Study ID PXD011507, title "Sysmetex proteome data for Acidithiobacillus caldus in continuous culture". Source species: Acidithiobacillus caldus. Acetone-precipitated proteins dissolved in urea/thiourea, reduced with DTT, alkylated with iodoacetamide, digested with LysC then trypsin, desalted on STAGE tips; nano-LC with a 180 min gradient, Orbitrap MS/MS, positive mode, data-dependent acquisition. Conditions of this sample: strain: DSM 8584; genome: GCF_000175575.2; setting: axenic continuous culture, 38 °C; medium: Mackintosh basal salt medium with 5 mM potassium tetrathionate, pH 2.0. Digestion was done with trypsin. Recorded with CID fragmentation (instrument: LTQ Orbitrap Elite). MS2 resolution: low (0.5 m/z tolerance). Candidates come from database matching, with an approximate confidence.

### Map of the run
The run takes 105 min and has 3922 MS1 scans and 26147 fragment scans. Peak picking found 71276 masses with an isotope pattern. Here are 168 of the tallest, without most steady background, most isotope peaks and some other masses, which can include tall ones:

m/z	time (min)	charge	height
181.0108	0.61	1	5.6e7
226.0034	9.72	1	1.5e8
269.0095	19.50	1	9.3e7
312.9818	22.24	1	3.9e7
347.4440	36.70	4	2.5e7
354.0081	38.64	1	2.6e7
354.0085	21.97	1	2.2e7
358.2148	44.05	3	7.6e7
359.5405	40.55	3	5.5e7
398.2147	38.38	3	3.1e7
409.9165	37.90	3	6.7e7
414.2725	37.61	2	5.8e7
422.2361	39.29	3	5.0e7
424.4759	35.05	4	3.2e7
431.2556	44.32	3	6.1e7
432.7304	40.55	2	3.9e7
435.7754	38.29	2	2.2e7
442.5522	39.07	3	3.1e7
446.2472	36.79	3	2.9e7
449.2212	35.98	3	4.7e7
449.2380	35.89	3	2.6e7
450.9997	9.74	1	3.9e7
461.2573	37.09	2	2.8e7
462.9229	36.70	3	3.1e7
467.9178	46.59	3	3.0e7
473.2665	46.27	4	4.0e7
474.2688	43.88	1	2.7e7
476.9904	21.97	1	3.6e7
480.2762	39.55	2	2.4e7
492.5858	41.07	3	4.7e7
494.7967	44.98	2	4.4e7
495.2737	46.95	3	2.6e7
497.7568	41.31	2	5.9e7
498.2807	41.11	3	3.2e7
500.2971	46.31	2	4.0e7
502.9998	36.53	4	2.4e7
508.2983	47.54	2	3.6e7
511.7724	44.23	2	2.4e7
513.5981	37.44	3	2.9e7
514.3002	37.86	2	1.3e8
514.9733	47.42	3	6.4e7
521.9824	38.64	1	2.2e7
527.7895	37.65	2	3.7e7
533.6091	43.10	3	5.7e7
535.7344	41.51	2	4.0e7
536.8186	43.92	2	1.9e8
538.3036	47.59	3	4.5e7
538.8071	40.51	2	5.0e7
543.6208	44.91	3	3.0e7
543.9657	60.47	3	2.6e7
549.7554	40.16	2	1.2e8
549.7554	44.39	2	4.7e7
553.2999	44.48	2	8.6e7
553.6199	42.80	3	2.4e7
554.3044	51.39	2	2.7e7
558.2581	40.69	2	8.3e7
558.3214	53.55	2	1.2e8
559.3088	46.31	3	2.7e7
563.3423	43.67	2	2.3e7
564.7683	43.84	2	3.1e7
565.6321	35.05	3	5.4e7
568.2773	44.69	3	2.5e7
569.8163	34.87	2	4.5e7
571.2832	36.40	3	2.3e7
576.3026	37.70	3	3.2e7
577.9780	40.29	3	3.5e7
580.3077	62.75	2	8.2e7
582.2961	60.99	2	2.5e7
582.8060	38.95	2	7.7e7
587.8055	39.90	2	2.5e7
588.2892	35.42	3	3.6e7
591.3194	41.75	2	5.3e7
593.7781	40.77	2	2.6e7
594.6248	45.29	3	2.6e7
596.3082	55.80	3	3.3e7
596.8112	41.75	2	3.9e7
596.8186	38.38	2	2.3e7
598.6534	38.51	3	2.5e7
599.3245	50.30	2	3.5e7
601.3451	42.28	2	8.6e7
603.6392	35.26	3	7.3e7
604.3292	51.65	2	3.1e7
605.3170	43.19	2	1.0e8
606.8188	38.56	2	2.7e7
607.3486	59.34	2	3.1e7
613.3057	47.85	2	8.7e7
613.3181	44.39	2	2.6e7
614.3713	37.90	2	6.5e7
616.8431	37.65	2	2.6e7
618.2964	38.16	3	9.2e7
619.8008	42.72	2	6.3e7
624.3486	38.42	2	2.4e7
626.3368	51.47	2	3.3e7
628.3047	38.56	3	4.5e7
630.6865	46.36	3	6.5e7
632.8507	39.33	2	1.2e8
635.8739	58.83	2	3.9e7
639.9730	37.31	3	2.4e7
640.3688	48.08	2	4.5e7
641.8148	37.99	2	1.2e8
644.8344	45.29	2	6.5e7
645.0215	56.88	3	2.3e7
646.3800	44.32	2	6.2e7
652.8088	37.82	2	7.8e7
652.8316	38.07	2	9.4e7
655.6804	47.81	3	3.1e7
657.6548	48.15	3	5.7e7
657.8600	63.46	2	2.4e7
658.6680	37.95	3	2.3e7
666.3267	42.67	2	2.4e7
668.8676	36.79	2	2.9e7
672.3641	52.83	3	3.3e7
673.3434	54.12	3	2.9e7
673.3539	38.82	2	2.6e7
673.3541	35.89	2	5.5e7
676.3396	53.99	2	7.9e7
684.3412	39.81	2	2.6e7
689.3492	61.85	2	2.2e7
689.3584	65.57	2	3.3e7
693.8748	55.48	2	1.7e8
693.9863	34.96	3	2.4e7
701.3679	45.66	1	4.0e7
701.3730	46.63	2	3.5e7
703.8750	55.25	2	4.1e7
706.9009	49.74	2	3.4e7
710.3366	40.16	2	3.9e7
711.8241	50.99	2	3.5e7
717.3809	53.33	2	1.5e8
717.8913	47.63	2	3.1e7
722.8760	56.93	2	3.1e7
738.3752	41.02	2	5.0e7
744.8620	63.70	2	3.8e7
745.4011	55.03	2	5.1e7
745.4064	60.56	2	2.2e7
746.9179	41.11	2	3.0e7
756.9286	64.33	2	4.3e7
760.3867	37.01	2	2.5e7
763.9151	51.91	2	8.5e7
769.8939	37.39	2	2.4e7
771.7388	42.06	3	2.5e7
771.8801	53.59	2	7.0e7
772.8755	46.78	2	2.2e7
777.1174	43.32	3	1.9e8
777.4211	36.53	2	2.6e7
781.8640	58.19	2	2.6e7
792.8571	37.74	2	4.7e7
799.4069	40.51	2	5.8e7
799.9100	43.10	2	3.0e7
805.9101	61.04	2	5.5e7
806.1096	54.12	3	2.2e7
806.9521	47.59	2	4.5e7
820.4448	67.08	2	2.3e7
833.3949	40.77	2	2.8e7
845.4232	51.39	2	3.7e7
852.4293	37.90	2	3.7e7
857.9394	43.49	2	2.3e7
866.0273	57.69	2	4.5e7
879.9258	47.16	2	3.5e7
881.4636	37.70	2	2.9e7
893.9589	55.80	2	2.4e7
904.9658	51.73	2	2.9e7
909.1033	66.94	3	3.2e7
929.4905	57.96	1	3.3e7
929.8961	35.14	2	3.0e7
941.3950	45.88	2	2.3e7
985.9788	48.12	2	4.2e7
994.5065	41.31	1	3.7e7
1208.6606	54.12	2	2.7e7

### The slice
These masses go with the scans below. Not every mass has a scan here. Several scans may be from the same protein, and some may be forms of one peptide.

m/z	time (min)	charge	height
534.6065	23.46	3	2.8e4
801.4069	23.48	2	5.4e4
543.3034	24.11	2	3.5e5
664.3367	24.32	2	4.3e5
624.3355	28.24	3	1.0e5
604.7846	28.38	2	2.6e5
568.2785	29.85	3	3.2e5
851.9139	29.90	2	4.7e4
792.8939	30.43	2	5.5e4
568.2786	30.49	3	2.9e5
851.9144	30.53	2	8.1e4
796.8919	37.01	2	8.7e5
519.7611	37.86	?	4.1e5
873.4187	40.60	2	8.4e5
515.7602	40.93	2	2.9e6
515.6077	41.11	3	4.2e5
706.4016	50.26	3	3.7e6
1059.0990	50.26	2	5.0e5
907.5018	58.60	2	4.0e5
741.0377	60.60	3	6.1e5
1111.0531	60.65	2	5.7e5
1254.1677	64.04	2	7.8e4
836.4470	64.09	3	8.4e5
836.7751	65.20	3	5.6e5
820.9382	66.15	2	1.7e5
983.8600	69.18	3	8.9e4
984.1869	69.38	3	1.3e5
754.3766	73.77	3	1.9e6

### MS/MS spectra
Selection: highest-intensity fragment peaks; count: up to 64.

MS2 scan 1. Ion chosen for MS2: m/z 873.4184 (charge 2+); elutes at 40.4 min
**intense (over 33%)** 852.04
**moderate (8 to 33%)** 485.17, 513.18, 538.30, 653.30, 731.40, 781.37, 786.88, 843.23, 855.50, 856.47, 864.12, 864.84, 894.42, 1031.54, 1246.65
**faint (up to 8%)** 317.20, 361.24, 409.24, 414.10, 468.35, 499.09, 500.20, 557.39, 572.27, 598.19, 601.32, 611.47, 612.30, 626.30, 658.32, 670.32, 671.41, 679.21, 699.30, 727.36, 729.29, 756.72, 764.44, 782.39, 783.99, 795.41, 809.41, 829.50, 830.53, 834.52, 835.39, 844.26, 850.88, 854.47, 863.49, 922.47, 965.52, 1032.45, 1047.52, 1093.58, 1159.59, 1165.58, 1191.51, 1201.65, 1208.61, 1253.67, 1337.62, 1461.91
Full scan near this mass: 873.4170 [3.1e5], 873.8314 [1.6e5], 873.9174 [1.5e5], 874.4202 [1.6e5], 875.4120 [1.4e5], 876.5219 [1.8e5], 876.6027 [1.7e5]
Candidate sequences:
* [Carbamyl]-LQSQSQHLQDEYAR 90%
Source protein: OmpA-like domain-containing protein (BAE27_07260, A0A1E7YMX5)
Fragment assignments: y8 1031.54, y4 538.30, y6 781.37, y10 1246.65, y12 2+ 731.40, y7 894.42, y5 653.30, b10 1208.61, y13 2+ 795.41, b8 965.52, y9 1159.59, y3 409.24, b7-H2O 834.52, b9 1093.58, y8 isotope 1032.45, y6-NH3 764.44, y6 isotope 782.39, b10-NH3 1191.51, b11 1337.62

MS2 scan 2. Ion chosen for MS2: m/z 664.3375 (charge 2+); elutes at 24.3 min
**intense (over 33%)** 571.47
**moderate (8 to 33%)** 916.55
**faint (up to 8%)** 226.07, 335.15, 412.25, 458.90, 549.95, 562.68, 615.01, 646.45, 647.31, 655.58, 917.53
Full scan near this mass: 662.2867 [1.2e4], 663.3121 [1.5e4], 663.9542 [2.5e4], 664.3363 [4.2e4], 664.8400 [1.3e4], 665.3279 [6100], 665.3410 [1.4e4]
Candidate sequences:
* VSPQPEGTNAATR 90%
Source protein: OmpA-like domain-containing protein (BAE27_07260, A0A1E7YMX5)
Fragment assignments: y11 2+ 571.47, y9 916.55, y9 isotope 917.53, precursor-H2O 2+ 655.58, y12 2+ 615.01, b4 412.25

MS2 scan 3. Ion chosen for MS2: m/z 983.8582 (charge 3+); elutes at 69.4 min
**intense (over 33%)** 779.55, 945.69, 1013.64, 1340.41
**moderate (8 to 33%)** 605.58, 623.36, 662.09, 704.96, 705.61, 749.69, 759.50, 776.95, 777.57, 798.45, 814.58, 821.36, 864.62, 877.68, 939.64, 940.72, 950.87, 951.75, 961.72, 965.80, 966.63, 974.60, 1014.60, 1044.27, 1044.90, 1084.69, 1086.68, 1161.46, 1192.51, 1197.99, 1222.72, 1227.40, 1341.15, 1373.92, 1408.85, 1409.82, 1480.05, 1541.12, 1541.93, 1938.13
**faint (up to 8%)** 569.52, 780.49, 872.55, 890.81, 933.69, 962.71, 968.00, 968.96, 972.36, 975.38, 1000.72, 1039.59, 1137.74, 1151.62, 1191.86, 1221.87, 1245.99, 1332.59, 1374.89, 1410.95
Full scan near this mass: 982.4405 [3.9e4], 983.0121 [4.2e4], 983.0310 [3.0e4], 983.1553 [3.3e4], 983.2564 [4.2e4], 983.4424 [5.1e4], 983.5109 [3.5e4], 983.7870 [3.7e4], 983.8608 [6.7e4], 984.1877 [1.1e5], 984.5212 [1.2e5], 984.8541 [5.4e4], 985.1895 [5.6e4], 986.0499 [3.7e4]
Candidate sequences:
* DGLRLQMPVAQ[Deamidated]LFAPSSHQLTANGLQR 35%
* DGLRLQ[Deamidated]MPVAQLFAPSSHQLTANGLQR 20%
* DGLRLQMPVAQLFAPSSHQLTANGLQR as its M+1 isotope 10%
* something unlisted 35%
Source protein: OmpA-like domain-containing protein (BAE27_07260, A0A1E7YMX5), if the peptide is right
Fragment assignments, taking the likeliest candidate: y26 3+ 945.69, y13 2+ 704.96, y13 or y26-H2O 2+ 1408.85, b18-H2O 2+ 966.63, y22 2+ 1197.99, y7 759.50, b11-H2O 1192.51, y18-H2O 2+ 961.72, y9 1000.72, y8 872.55, b19 2+ 1039.59, y24 2+ 1332.59

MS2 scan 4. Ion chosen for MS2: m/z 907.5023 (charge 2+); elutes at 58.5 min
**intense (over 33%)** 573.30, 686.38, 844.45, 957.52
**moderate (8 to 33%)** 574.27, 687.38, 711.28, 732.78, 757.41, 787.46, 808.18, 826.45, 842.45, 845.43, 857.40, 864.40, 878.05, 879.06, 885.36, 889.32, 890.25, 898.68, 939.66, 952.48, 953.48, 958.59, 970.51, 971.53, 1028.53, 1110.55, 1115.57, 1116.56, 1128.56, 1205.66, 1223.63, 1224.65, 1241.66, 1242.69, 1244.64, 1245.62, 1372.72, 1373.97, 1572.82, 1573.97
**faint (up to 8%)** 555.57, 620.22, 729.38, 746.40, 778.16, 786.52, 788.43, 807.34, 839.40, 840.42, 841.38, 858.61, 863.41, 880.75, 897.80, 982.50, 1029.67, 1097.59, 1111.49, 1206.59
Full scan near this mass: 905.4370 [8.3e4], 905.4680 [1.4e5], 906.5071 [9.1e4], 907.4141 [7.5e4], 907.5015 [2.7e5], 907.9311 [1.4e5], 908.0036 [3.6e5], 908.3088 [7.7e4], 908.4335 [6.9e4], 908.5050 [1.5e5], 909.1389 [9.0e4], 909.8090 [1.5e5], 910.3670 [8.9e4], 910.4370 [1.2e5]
Candidate sequences:
* LQSLQESALGTLPSELK 99%
Source protein: SSD domain-containing protein (BAE27_13005, A0A1E7YKA7)
Fragment assignments: y5 573.30, y8 844.45, y6 686.38, y9 957.52, b12-H2O 1223.63, y8 isotope 845.43, precursor-H2O 2+ 898.68, y11 1115.57, y7 787.46, b9 970.51, y12 1244.64, y5 isotope 574.27, b12 1241.66, y10 1028.53, y9 isotope 958.59, b9-H2O 952.48, y13 1372.72, y11 isotope 1116.56, b8 857.40, b12 isotope 1242.69, y15 1572.82, y6 isotope 687.38, y12 isotope 1245.62, b11-H2O 1110.55, b11 1128.56, y15 isotope 1573.97, b9 isotope 971.53, y8-H2O 826.45, y11-H2O 1097.59, b7 786.52, b8-H2O 839.40, y7 isotope 788.43, y10 isotope 1029.67

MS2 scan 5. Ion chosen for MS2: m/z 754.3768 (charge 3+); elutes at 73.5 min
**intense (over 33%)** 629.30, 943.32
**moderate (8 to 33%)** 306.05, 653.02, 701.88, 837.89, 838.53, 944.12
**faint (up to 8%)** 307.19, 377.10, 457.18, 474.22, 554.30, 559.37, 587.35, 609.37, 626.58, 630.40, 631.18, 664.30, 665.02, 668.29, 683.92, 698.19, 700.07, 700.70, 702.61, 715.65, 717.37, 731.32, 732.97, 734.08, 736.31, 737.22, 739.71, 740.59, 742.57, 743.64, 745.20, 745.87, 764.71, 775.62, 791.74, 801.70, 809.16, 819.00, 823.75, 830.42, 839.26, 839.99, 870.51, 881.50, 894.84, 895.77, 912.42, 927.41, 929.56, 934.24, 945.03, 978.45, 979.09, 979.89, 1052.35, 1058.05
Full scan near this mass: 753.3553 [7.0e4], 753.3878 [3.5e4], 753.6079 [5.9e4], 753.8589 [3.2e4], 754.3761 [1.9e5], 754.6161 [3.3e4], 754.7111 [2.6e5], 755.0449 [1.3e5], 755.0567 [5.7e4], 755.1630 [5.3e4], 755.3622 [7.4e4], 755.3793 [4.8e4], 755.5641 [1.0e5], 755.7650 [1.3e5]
Candidate sequences: unknown

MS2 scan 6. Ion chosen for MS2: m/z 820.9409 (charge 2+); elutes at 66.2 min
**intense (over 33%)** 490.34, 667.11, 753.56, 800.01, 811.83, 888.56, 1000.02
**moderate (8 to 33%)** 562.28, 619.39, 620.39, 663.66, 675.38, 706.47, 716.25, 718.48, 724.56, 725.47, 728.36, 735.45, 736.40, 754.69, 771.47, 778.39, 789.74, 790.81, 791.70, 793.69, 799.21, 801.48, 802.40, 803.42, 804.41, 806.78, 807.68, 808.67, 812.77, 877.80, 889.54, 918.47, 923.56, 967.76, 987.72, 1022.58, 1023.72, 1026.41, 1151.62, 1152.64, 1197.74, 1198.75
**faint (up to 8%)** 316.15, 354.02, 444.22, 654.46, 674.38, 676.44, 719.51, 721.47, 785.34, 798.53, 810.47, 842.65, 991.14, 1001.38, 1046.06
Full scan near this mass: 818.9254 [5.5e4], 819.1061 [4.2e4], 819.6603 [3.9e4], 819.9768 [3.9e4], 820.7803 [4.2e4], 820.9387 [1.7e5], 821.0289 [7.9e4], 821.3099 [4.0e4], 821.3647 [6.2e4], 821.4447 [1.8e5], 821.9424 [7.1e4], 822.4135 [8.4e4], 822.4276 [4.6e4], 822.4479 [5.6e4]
Candidate sequences:
* DAEQPLVGLVEPAFR 99%
Source protein: Methyltransferase type 11 (BAE27_13330, A0A1E7YJS6)
Fragment assignments: y8 888.56, b7 753.56, y4 490.34, precursor-H2O 2+ 811.83, y5 619.39, y11 1197.74, b10 1022.58, y8 isotope 889.54, y6 718.48, y11 isotope 1198.75, y9 987.72, b11 1151.62, b7-NH3 736.40, y12 2+ 663.66, b9 923.56, b10 isotope 1023.72, b11 isotope 1152.64, y5 isotope 620.39, b7-H2O 735.45, b4 444.22, y6 isotope 719.51, b6 654.46, b8 810.47, b3 316.15

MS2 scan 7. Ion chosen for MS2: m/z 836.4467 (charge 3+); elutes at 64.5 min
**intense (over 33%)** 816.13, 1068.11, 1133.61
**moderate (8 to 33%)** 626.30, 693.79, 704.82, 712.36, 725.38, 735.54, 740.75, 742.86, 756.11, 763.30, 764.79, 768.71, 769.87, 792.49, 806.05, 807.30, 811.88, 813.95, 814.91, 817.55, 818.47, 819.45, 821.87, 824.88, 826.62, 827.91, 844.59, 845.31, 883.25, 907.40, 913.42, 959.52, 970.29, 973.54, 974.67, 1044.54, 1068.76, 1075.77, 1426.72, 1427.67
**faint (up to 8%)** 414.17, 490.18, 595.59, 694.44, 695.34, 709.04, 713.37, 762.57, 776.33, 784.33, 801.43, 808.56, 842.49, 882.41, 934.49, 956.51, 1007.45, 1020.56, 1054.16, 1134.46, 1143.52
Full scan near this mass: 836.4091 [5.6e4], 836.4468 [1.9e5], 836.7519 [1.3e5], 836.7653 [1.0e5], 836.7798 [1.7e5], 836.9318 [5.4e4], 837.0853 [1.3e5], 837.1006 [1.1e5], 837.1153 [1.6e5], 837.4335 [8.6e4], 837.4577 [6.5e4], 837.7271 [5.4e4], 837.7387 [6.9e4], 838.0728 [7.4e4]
Candidate sequences:
* LQMPVAQLFAPSSHQLTANGLQR 90%
Source protein: OmpA-like domain-containing protein (BAE27_07260, A0A1E7YMX5)
Fragment assignments: y20 2+ 1068.11, y21 2+ 1133.61, y15 2+ 813.95, y13 2+ 704.82, y18 2+ 970.29, b15 2+ 818.47, y14 2+ 740.75, y17 2+ 934.49

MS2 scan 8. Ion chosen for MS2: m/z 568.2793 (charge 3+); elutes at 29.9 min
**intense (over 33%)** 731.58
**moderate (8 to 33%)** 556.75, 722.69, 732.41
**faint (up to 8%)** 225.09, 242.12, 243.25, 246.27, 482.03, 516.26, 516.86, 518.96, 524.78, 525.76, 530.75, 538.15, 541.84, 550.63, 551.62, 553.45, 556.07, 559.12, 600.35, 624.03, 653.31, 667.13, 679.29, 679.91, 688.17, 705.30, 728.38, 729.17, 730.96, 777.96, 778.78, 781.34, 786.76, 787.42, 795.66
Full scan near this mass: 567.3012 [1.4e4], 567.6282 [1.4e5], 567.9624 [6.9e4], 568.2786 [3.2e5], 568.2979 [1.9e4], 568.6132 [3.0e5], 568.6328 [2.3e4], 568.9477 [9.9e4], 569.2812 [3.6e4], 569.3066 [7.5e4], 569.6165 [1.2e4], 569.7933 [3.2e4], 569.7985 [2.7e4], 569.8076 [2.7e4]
Candidate sequences:
* LQSQSQHLQDEYAR 99%
Source protein: OmpA-like domain-containing protein (BAE27_07260, A0A1E7YMX5)
Fragment assignments: y12 2+ 731.58, y12-H2O 2+ or y12-NH3 2+ 722.69, b2 242.12, y10 2+ 624.03, y13 2+ 795.66, b2-NH3 225.09

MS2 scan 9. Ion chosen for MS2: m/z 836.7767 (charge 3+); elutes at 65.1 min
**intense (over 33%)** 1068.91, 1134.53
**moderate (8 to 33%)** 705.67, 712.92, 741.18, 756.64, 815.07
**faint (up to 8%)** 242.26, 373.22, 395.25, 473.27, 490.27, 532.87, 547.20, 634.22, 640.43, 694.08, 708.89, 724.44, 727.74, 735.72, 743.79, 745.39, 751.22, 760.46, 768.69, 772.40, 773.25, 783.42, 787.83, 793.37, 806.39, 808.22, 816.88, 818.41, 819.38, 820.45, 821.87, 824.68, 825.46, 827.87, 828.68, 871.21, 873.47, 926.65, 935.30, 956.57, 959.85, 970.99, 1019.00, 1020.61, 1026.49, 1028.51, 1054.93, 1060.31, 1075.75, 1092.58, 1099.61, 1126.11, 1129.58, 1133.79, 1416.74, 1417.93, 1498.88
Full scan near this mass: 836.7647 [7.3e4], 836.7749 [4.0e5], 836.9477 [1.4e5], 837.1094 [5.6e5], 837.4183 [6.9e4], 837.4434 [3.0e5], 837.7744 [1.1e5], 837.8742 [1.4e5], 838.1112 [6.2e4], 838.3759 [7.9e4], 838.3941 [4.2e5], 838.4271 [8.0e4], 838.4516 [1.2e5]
Candidate sequences:
* LQMPVAQLFAPSSHQLTAN[Deamidated]GLQR 85%
* something unlisted 15%
Source protein: OmpA-like domain-containing protein (BAE27_07260, A0A1E7YMX5)
Fragment assignments: y20 2+ 1068.91, y21 2+ 1134.53, y21 3+ 756.64, y13 2+ 705.67, y20 3+ 712.92, y14 2+ 741.18, y17 2+ 935.30, y16 2+ 871.21, b3 373.22, y4 473.27, b14-H2O 2+ 745.39, y7 760.46, b2 242.26

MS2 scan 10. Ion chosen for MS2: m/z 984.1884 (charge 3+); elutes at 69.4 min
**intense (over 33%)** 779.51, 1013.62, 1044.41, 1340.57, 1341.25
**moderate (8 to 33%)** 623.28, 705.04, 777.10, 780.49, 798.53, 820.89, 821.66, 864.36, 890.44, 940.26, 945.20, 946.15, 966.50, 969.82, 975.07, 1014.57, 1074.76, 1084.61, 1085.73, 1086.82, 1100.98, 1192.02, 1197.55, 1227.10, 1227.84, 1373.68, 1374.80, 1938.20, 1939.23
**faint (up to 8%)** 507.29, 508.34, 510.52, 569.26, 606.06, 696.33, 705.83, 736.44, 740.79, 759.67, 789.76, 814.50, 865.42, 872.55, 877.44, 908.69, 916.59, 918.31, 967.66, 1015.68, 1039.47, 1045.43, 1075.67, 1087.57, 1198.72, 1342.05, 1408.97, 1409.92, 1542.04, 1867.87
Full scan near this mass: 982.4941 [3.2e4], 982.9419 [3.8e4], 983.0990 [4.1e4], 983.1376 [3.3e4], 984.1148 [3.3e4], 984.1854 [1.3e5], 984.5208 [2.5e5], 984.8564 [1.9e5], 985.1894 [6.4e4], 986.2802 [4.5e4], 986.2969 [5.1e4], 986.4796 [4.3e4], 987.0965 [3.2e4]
Candidate sequences:
* DGLRLQ[Deamidated]MPVAQLFAPSSHQLTANGLQR as its M+1 isotope 20%
* DGLRLQMPVAQLFAPSSHQLTANGLQR as its M+2 isotope 15%
* DGLRLQMPVAQ[Deamidated]LFAPSSHQLTANGLQR as its M+1 isotope 10%
* DGLRLQMPVAQLFAPSSHQ[Deamidated]LTANGLQR as its M+1 isotope 5%
* something unlisted 50%
A deamidated peptide is hard to tell from a heavier isotope of the unmodified one.
Source protein: OmpA-like domain-containing protein (BAE27_07260, A0A1E7YMX5), if the peptide is right
Fragment assignments, taking the likeliest candidate: y13 2+ 705.04, y18 2+ 969.82, b18-H2O 2+ 966.50, y8 872.55, y17 1867.87, b19 2+ 1039.47, b14 1542.04, b11 2+ 606.06

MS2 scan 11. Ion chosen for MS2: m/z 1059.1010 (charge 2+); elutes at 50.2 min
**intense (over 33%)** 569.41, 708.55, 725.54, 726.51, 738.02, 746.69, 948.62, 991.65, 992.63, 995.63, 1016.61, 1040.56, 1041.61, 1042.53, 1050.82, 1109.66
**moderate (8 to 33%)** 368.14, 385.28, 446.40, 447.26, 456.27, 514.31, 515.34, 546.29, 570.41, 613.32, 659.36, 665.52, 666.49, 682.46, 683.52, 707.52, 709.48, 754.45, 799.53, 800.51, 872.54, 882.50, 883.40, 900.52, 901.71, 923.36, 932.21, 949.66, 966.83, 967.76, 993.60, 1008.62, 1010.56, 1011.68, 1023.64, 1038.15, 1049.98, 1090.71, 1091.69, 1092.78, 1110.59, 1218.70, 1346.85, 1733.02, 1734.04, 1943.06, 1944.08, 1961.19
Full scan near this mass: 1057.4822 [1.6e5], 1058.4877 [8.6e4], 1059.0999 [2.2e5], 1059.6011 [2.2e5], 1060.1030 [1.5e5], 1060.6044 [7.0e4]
Candidate sequences:
* ALAQLEQQQVPADRLAPLR 99%
Source protein: OmpA-like domain-containing protein (BAE27_07260, A0A1E7YMX5)
Fragment assignments: y9-NH3 991.65, y6 725.54, y13 2+ 746.69, y5 569.41, y9-NH3 isotope 992.63, b10 1109.66, y6 isotope 726.51, y6-NH3 708.55, b16 1733.02, y9 1008.62, y5 isotope 570.41, y3 385.28, b9 1010.56, y10-NH3 1090.71, b10 isotope 1110.59, precursor-H2O 2+ 1049.98, y15 1734.04, b18 isotope 1944.08, y10-NH3 isotope 1091.69, y4 456.27, y6-NH3 isotope 709.48, y11-NH3 1218.70, b8 882.50, y6-H2O 707.52, b18 1943.06, b9 isotope 1011.68, b7 754.45, y12-NH3 1346.85, y12 2+ 682.46, y18 2+ 1023.64, b8 isotope 883.40

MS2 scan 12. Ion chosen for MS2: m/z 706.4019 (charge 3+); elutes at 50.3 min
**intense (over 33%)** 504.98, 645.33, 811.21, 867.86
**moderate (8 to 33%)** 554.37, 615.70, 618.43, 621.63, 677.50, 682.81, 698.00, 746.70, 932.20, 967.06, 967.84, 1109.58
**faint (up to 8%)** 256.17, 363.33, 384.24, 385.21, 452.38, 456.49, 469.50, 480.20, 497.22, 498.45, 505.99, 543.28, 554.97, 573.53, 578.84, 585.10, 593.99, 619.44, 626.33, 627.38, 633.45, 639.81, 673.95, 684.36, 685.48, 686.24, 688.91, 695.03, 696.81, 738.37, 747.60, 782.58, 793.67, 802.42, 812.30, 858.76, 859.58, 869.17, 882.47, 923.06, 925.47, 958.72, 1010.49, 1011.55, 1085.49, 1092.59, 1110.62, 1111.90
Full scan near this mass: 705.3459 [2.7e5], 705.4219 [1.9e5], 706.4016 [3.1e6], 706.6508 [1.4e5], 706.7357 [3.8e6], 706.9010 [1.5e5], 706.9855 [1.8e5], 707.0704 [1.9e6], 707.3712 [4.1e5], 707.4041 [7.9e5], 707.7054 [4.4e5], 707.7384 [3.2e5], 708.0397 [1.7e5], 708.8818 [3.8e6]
Same neutral mass as scan 11, in a different charge state and at about the same time. Recurring here: scan 11's b8, b9, b10 and y13 2+.
Candidate sequences:
* ALAQLEQQQVPADRLAPLR 99%
Source protein: OmpA-like domain-containing protein (BAE27_07260, A0A1E7YMX5)
Fragment assignments: y9 2+ 504.98, y14 2+ 811.21, y15 2+ 867.86, y17 3+ 645.33, y12 2+ or y18 3+ 682.81, y13 2+ 746.70, y17 2+ 967.06, y10 2+ 554.37, b10 1109.58, y16-H2O 3+ or y16-NH3 3+ 615.70, y11 2+ 618.43, y16 3+ 621.63, b10 isotope 1110.62, b6 626.33, b4 384.24, b5 497.22, b9 1010.49, b13 2+ 696.81, b8 882.47, y6 2+ 363.33, b5-NH3 480.20, b3 256.17, b6 isotope 627.38, b9 isotope 1011.55

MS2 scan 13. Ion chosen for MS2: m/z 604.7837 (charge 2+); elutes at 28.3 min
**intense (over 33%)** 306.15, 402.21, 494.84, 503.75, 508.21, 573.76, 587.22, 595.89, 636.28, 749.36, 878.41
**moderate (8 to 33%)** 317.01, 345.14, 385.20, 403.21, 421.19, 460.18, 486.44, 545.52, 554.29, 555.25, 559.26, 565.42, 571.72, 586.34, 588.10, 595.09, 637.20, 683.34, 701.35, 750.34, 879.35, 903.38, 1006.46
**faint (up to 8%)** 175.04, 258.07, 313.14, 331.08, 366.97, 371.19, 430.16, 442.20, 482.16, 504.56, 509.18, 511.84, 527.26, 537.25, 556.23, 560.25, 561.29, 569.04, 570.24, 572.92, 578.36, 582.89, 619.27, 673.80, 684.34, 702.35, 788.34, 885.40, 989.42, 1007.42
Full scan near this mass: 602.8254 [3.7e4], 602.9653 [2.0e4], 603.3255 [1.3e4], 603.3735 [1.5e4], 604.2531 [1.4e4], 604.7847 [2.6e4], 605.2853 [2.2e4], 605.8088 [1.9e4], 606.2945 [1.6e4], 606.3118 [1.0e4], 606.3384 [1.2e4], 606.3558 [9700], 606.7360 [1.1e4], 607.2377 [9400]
Candidate sequences:
* TTQELQSDMR 99%
Source protein: OmpA-like domain-containing protein (BAE27_07260, A0A1E7YMX5)
Fragment assignments: precursor-H2O 2+ 595.89, y8 2+ 503.75, y5 636.28, y4 508.21, y6 749.36, y7 878.41, y2 306.15, y8 1006.46, b4 460.18, b6 701.35, y3 421.19, b5-H2O 555.25, y9 2+ 554.29, b8 903.38, y5 isotope 637.20, y7 isotope 879.35, b6-H2O 683.34, y6 isotope 750.34, y4 isotope 509.18, b3 331.08, y8 isotope 1007.42, b4-H2O 442.20, b8-H2O 885.40, y5-NH3 619.27, b7 788.34, b3-H2O 313.14, y8-NH3 989.42, b6 isotope 702.35

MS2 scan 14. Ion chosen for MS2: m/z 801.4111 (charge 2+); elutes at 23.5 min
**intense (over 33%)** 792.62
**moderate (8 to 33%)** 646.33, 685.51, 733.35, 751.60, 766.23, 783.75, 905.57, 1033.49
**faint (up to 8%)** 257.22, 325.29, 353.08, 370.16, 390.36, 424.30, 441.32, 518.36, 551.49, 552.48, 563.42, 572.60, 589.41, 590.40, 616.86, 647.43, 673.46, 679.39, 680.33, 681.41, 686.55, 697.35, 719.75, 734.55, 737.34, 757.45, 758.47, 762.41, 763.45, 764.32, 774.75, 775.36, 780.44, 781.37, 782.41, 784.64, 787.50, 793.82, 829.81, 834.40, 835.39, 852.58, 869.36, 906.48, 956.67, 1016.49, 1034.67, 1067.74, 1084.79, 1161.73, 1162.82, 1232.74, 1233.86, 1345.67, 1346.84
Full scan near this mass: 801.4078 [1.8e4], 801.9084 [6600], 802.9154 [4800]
Candidate sequences:
* QQLAQQTASGAQSQR 90%
Source protein: OmpA-like domain-containing protein (BAE27_07260, A0A1E7YMX5)
Fragment assignments: precursor-H2O 2+ 792.62, y7 733.35, y9 905.57, y6 646.33, y10 1033.49, b7-NH3 781.37, y11 1161.73, y3 390.36, y4 518.36, y9 isotope 906.48, y7 isotope 734.55, b4-NH3 424.30, y10 isotope 1034.67, y12 1232.74, b6-NH3 680.33, b3-NH3 353.08, b7-NH3 isotope 782.41, y5 589.41, y13 1345.67, y6 isotope 647.43, y12 isotope 1233.86, y13 2+ 673.46, b5-NH3 552.48, y11 isotope 1162.82, y12 2+ 616.86, b11 1084.79, y13 isotope 1346.84, b8 869.36, y10-NH3 1016.49, b6-NH3 isotope 681.41, y5 isotope 590.40

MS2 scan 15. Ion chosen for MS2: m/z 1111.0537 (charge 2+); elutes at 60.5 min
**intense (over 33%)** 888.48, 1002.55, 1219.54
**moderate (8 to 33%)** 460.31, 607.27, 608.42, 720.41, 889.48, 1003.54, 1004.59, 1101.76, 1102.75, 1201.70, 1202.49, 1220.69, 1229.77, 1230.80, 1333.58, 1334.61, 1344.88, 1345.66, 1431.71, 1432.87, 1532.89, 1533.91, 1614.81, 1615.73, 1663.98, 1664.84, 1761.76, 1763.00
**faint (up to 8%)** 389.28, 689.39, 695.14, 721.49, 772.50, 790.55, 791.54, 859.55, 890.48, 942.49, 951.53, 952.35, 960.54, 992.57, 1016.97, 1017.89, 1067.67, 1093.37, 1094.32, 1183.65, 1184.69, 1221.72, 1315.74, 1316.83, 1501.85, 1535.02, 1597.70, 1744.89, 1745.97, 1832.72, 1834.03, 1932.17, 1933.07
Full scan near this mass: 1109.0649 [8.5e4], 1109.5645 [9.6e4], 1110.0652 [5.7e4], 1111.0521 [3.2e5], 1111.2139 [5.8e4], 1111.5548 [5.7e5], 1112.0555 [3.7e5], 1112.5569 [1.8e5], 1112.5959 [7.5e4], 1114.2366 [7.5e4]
Candidate sequences:
* STLQQMTSDQVNPALFAVDR 99%
Source protein: OmpA-like domain-containing protein (BAE27_07260, A0A1E7YMX5)
Fragment assignments: y8 888.48, y9 1002.55, b11 1219.54, y5 607.27, y8 isotope 889.48, y9 isotope 1003.54, b12 1333.58, y14 1532.89, y10 1101.76, y4 460.31, y14 isotope 1533.91, b11 isotope 1220.69, y13 isotope 1432.87, b12 isotope 1334.61, y13 1431.71, y12 1344.88, y6 720.41, y15 1663.98, y11 1229.77, b15 isotope 1615.73, b11-H2O 1201.70, b16 1761.76, y10 isotope 1102.75, y5 isotope 608.42, b15 1614.81, y15 isotope 1664.84, y11 isotope 1230.80, b12-H2O 1315.74, b18 1932.17, b9 992.57, y17 2+ 960.54, b6 689.39, b8-H2O 859.55, y18 2+ 1016.97, y7 791.54, b18 isotope 1933.07, y17-H2O 2+ 951.53, b12-H2O isotope 1316.83, b15-NH3 1597.70, b14 1501.85, y6 isotope 721.49, b16-NH3 1744.89, b7-H2O 772.50, y19 2+ 1067.67, y3 389.28, b7 790.55, b17 1832.72, b16-NH3 isotope 1745.97

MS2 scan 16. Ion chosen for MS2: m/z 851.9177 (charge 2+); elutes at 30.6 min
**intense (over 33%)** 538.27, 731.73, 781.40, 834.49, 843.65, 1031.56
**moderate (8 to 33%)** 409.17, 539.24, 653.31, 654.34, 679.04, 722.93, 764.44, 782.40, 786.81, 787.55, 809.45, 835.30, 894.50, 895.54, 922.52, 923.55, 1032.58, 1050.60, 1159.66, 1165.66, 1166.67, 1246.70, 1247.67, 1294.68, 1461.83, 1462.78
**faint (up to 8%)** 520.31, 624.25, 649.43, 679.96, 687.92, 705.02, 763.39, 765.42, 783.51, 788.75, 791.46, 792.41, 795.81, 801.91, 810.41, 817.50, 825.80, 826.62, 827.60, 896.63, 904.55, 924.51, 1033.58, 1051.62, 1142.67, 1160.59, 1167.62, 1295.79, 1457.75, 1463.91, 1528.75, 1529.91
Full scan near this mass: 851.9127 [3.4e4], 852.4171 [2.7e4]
Compared with scan 1, the neutral mass is about 43.00 Da lighter. The peaks in common include scan 1's y4, y5, y6, y7, y8, y9, y10 and y12 2+. Moved by the same mass: scan 1's b8 to 922.52, b9 to 1050.60, b10 to 1165.66, b11 to 1294.68.
Candidate sequences:
* LQSQSQHLQDEYAR 99%
Source protein: OmpA-like domain-containing protein (BAE27_07260, A0A1E7YMX5)
Fragment assignments: y12 2+ 731.73, y4 538.27, y8 1031.56, y6 781.40, y7 894.50, b10 1165.66, b8 922.52, y10 1246.70, y5 653.31, b7 809.45, y6 isotope 782.40, b10 isotope 1166.67, y7 isotope 895.54, b9 1050.60, y10 isotope 1247.67, y4 isotope 539.24, y3 409.17, y9 1159.66, b8 isotope 923.55, y12 1461.83, y12 isotope 1462.78, y6-NH3 764.44, y11-H2O 2+ 679.04, b11 1294.68, b7-NH3 792.41, b9 isotope 1051.62, y9 isotope 1160.59, y6-H2O 763.39, y11 2+ 687.92, b13 1528.75, b7-H2O 791.46, b7 isotope 810.41, y9-NH3 1142.67, b11 isotope 1295.79, y6-NH3 isotope 765.42, b8-H2O 904.55, y4-H2O 520.31, b12 1457.75, b13 isotope 1529.91

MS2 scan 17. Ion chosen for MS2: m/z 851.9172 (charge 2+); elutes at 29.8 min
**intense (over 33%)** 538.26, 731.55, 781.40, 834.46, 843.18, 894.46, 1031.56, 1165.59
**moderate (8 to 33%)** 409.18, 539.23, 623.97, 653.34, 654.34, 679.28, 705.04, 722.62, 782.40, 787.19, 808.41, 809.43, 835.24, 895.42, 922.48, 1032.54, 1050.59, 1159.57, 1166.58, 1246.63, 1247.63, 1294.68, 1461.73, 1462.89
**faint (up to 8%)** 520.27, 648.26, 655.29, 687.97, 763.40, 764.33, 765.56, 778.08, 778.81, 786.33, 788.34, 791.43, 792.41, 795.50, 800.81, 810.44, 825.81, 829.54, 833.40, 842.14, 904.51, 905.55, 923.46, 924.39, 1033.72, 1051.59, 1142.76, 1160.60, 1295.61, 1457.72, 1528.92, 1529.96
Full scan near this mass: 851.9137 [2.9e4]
Same precursor as scan 16. The peaks in common include scan 16's y6, y7, y8, y9, y10, y11 2+, y12 and y12 2+.
Candidate sequences:
* LQSQSQHLQDEYAR 99%
Source protein: OmpA-like domain-containing protein (BAE27_07260, A0A1E7YMX5)
Fragment assignments: y12 2+ 731.55, y8 1031.56, y6 781.40, y7 894.46, y4 538.26, precursor-H2O 2+ 843.18, b10 1165.59, y5 653.34, y10 1246.63, b7 809.43, y12-H2O 2+ 722.62, b8 922.48, y12 1461.73, b10 isotope 1166.58, b9 1050.59, y9 1159.57, y10 isotope 1247.63, y6 isotope 782.40, y7 isotope 895.42, y4 isotope 539.23, y3 409.18, y10 2+ 623.97, b11 1294.68, y12 isotope 1462.89, y9 isotope 1160.60, y6-H2O 763.40, y6-NH3 764.33, b8 isotope 923.46, b7-NH3 792.41, b9 isotope 1051.59, b7-H2O 791.43, y11 2+ 687.97, b7 isotope 810.44, y13 2+ 795.50, y4-H2O 520.27, b8-NH3 905.55, b12 1457.72, b11 isotope 1295.61, b8-H2O 904.51

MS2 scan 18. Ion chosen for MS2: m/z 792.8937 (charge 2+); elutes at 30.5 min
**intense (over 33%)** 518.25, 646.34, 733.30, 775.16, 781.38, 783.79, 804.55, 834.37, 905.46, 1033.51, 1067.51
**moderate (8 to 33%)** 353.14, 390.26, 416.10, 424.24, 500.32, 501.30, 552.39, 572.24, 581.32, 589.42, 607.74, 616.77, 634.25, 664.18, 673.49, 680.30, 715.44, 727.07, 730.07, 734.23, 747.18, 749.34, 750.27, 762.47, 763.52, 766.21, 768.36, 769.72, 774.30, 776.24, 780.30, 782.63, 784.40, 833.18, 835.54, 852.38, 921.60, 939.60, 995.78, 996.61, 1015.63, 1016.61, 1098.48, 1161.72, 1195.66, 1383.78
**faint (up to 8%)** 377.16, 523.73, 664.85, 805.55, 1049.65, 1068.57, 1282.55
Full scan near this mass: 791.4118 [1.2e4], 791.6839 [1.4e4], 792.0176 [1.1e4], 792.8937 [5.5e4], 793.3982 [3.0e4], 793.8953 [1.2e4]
Compared with scan 14, the neutral mass is about 17.03 Da lighter. Recurring here: scan 14's y5, y6, y7, y9, y10, y11, y12 2+ and y13 2+. Shifted by that mass: scan 14's b8 to 852.38, b11 to 1067.51.
Candidate sequences:
* [Gln->pyro-Glu]-QQLAQQTASGAQSQR 99%
Source protein: OmpA-like domain-containing protein (BAE27_07260, A0A1E7YMX5)
Fragment assignments: y7 733.30, b8-H2O 834.37, precursor-H2O 2+ 783.79, y9 905.46, y4 518.25, y6 646.34, b7 781.38, y8 804.55, y10 1033.51, b11 1067.51, b6 680.30, y3 390.26, y12 2+ 616.77, b4 424.24, b9 939.60, b3 353.14, y11 1161.72, b5 552.39, b8 852.38, b8-H2O isotope 835.54, y11 2+ 581.32, y5 589.42, y7 isotope 734.23, y13 2+ 673.49, b12 1195.66, y4-NH3 501.30, y4-H2O 500.32, b11 isotope 1068.57, b11-H2O 1049.65, b13 1282.55, y8 isotope 805.55

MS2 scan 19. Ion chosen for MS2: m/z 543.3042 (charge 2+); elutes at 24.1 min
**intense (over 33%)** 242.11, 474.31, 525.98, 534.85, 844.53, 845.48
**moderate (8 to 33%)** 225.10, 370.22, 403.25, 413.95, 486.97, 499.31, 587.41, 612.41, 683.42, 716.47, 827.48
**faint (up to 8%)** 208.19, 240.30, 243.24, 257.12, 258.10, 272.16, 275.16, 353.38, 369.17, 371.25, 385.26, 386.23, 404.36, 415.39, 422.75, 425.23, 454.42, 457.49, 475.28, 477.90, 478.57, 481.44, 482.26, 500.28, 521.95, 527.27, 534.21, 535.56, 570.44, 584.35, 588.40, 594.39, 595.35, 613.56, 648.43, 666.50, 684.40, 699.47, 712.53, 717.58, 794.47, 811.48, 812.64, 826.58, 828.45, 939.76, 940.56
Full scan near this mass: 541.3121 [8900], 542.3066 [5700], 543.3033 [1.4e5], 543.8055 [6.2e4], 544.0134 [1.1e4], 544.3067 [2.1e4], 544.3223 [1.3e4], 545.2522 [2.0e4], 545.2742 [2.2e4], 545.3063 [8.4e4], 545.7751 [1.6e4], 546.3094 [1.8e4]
Candidate sequences:
* LQQEIAQQK 99%
Source protein: OmpA-like domain-containing protein (BAE27_07260, A0A1E7YMX5)
Fragment assignments: y7 844.53, y4 474.31, y7 isotope 845.48, b2 242.11, y6 716.47, y5 587.41, b5 612.41, y3 403.25, y8 2+ 486.97, b4 499.31, b6 683.42, y7-NH3 827.48, y7-H2O 2+ 413.95, b3 370.22, b2-NH3 225.10, y6 isotope 717.58, b7 811.48, y2-NH3 258.10, y3-NH3 386.23, y3-H2O 385.26, y4 isotope 475.28, y7 2+ 422.75, y5 isotope 588.40, b4-NH3 482.26, y2 275.16, y7-NH3 isotope 828.45, b5 isotope 613.56, b6 isotope 684.40, b5-NH3 595.35, y2-H2O 257.12, b4 isotope 500.28, b5-H2O 594.39, y5-NH3 570.44, b7 isotope 812.64, a5 584.35, y3 isotope 404.36

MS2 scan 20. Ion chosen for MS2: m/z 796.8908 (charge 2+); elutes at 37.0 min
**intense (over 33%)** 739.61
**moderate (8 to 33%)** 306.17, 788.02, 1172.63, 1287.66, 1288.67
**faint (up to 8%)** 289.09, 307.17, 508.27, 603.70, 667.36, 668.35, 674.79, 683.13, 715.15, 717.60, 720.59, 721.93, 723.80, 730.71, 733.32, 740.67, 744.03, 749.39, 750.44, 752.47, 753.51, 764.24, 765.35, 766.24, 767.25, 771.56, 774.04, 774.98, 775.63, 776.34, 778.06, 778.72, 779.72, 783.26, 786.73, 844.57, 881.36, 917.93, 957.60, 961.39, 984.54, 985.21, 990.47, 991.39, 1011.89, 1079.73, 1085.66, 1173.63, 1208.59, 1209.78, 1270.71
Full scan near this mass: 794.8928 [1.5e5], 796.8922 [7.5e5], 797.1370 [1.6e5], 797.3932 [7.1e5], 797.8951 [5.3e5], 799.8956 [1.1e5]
Against scan 13, this peptide measures about 384.21 Da heavier. Recurring here: scan 13's y2, y4 and y6. Shifted by that mass: scan 13's b4 to 844.57 (b7 here), b7 to 1172.63 (b10 here), b8 to 1287.66 (b11 here).
Candidate sequences:
* DLRTTQELQSDMR 99%
Source protein: OmpA-like domain-containing protein (BAE27_07260, A0A1E7YMX5)
Fragment assignments: y12 2+ 739.61, b11 1287.66, y2 306.17, precursor-H2O 2+ 788.02, b11 isotope 1288.67, b10 1172.63, b10 isotope 1173.63, y6 749.39, y11 2+ 683.13, b7 844.57, b11-NH3 1270.71, y6 isotope 750.44, y4 508.27

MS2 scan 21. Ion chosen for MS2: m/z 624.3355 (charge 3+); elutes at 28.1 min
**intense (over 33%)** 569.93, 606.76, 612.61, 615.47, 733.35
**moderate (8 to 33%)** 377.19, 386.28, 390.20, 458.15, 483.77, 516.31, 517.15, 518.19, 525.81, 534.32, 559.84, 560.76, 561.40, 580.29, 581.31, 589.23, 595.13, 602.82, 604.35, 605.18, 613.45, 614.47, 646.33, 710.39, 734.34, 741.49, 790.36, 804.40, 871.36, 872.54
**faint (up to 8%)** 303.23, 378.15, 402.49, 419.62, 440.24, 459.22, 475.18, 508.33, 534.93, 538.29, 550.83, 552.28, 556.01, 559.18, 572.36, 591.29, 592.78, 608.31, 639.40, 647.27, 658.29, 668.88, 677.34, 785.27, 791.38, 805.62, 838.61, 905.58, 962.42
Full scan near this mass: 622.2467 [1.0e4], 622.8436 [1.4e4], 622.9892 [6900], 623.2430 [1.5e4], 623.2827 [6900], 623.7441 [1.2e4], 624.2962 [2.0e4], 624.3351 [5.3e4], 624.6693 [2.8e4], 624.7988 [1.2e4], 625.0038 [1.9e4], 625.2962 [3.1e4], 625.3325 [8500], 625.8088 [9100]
Against scan 14, the neutral mass is about 269.18 Da heavier. Shared peaks include that scan's y3, y4, y5, y6, y7 and y9.
Candidate sequences:
* LRQQLAQQTASGAQSQR 99%
Source protein: OmpA-like domain-containing protein (BAE27_07260, A0A1E7YMX5)
Fragment assignments: b10 2+ 569.93, y7 733.35, y6 646.33, b9 2+ 534.32, y8 804.40, b14 2+ 741.49, y4 518.19, y10 2+ 517.15, b11-H2O 2+ 604.35, b8 2+ 483.77, b6 710.39, y3 390.20, y5 589.23, y7 isotope 734.34, y11 2+ 581.31, y2 303.23, y9 905.58, b7 838.61, y6 isotope 647.27, b5 639.40, b13 2+ 677.34

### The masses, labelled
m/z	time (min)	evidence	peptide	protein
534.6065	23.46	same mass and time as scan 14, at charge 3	QQLAQQTASGAQSQR	OmpA-like domain-containing protein (A0A1E7YMX5)
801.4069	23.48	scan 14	QQLAQQTASGAQSQR	OmpA-like domain-containing protein (A0A1E7YMX5)
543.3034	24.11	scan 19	LQQEIAQQK	OmpA-like domain-containing protein (A0A1E7YMX5)
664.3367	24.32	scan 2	VSPQPEGTNAATR	OmpA-like domain-containing protein (A0A1E7YMX5)
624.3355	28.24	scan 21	LRQQLAQQTASGAQSQR	OmpA-like domain-containing protein (A0A1E7YMX5)
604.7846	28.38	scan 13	TTQELQSDMR	OmpA-like domain-containing protein (A0A1E7YMX5)
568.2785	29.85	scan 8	LQSQSQHLQDEYAR	OmpA-like domain-containing protein (A0A1E7YMX5)
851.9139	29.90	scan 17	LQSQSQHLQDEYAR	OmpA-like domain-containing protein (A0A1E7YMX5)
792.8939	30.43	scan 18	[Gln->pyro-Glu]-QQLAQQTASGAQSQR	OmpA-like domain-containing protein (A0A1E7YMX5)
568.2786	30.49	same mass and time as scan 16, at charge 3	LQSQSQHLQDEYAR	OmpA-like domain-containing protein (A0A1E7YMX5)
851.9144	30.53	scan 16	LQSQSQHLQDEYAR	OmpA-like domain-containing protein (A0A1E7YMX5)
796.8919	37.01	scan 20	DLRTTQELQSDMR	OmpA-like domain-containing protein (A0A1E7YMX5)
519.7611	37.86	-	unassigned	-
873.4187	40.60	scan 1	[Carbamyl]-LQSQSQHLQDEYAR	OmpA-like domain-containing protein (A0A1E7YMX5)
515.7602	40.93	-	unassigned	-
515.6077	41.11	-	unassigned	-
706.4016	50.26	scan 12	ALAQLEQQQVPADRLAPLR	OmpA-like domain-containing protein (A0A1E7YMX5)
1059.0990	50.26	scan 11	ALAQLEQQQVPADRLAPLR	OmpA-like domain-containing protein (A0A1E7YMX5)
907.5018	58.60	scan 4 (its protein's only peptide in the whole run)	LQSLQESALGTLPSELK	SSD domain-containing protein (A0A1E7YKA7) (rests on one peptide)
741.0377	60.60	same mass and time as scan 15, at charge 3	STLQQMTSDQVNPALFAVDR	OmpA-like domain-containing protein (A0A1E7YMX5)
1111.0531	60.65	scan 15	STLQQMTSDQVNPALFAVDR	OmpA-like domain-containing protein (A0A1E7YMX5)
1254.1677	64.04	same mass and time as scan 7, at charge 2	LQMPVAQLFAPSSHQLTANGLQR	OmpA-like domain-containing protein (A0A1E7YMX5)
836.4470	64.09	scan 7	LQMPVAQLFAPSSHQLTANGLQR	OmpA-like domain-containing protein (A0A1E7YMX5)
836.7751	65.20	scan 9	LQMPVAQLFAPSSHQLTAN[Deamidated]GLQR	OmpA-like domain-containing protein (A0A1E7YMX5)
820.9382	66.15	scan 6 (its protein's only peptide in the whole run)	DAEQPLVGLVEPAFR	Methyltransferase type 11 (A0A1E7YJS6) (rests on one peptide)
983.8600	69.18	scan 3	DGLRLQMPVAQ[Deamidated]LFAPSSHQLTANGLQR (only a guess)	OmpA-like domain-containing protein (A0A1E7YMX5), if the peptide is right
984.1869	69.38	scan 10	DGLRLQ[Deamidated]MPVAQLFAPSSHQLTANGLQR as its M+1 isotope (only a guess)	OmpA-like domain-containing protein (A0A1E7YMX5), if the peptide is right
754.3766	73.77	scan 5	unassigned	-

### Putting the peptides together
- Scans 1, 2, 7, 8, 9, 11, 12, 13, 14, 15, 16, 17, 18, 19, 20 and 21: 10 peptides of OmpA-like domain-containing protein (BAE27_07260, A0A1E7YMX5). These scans cover residues 23-74, 107-146, 199-221 and 241-253 of its 296 residues. Scans 3 and 10 may belong here too.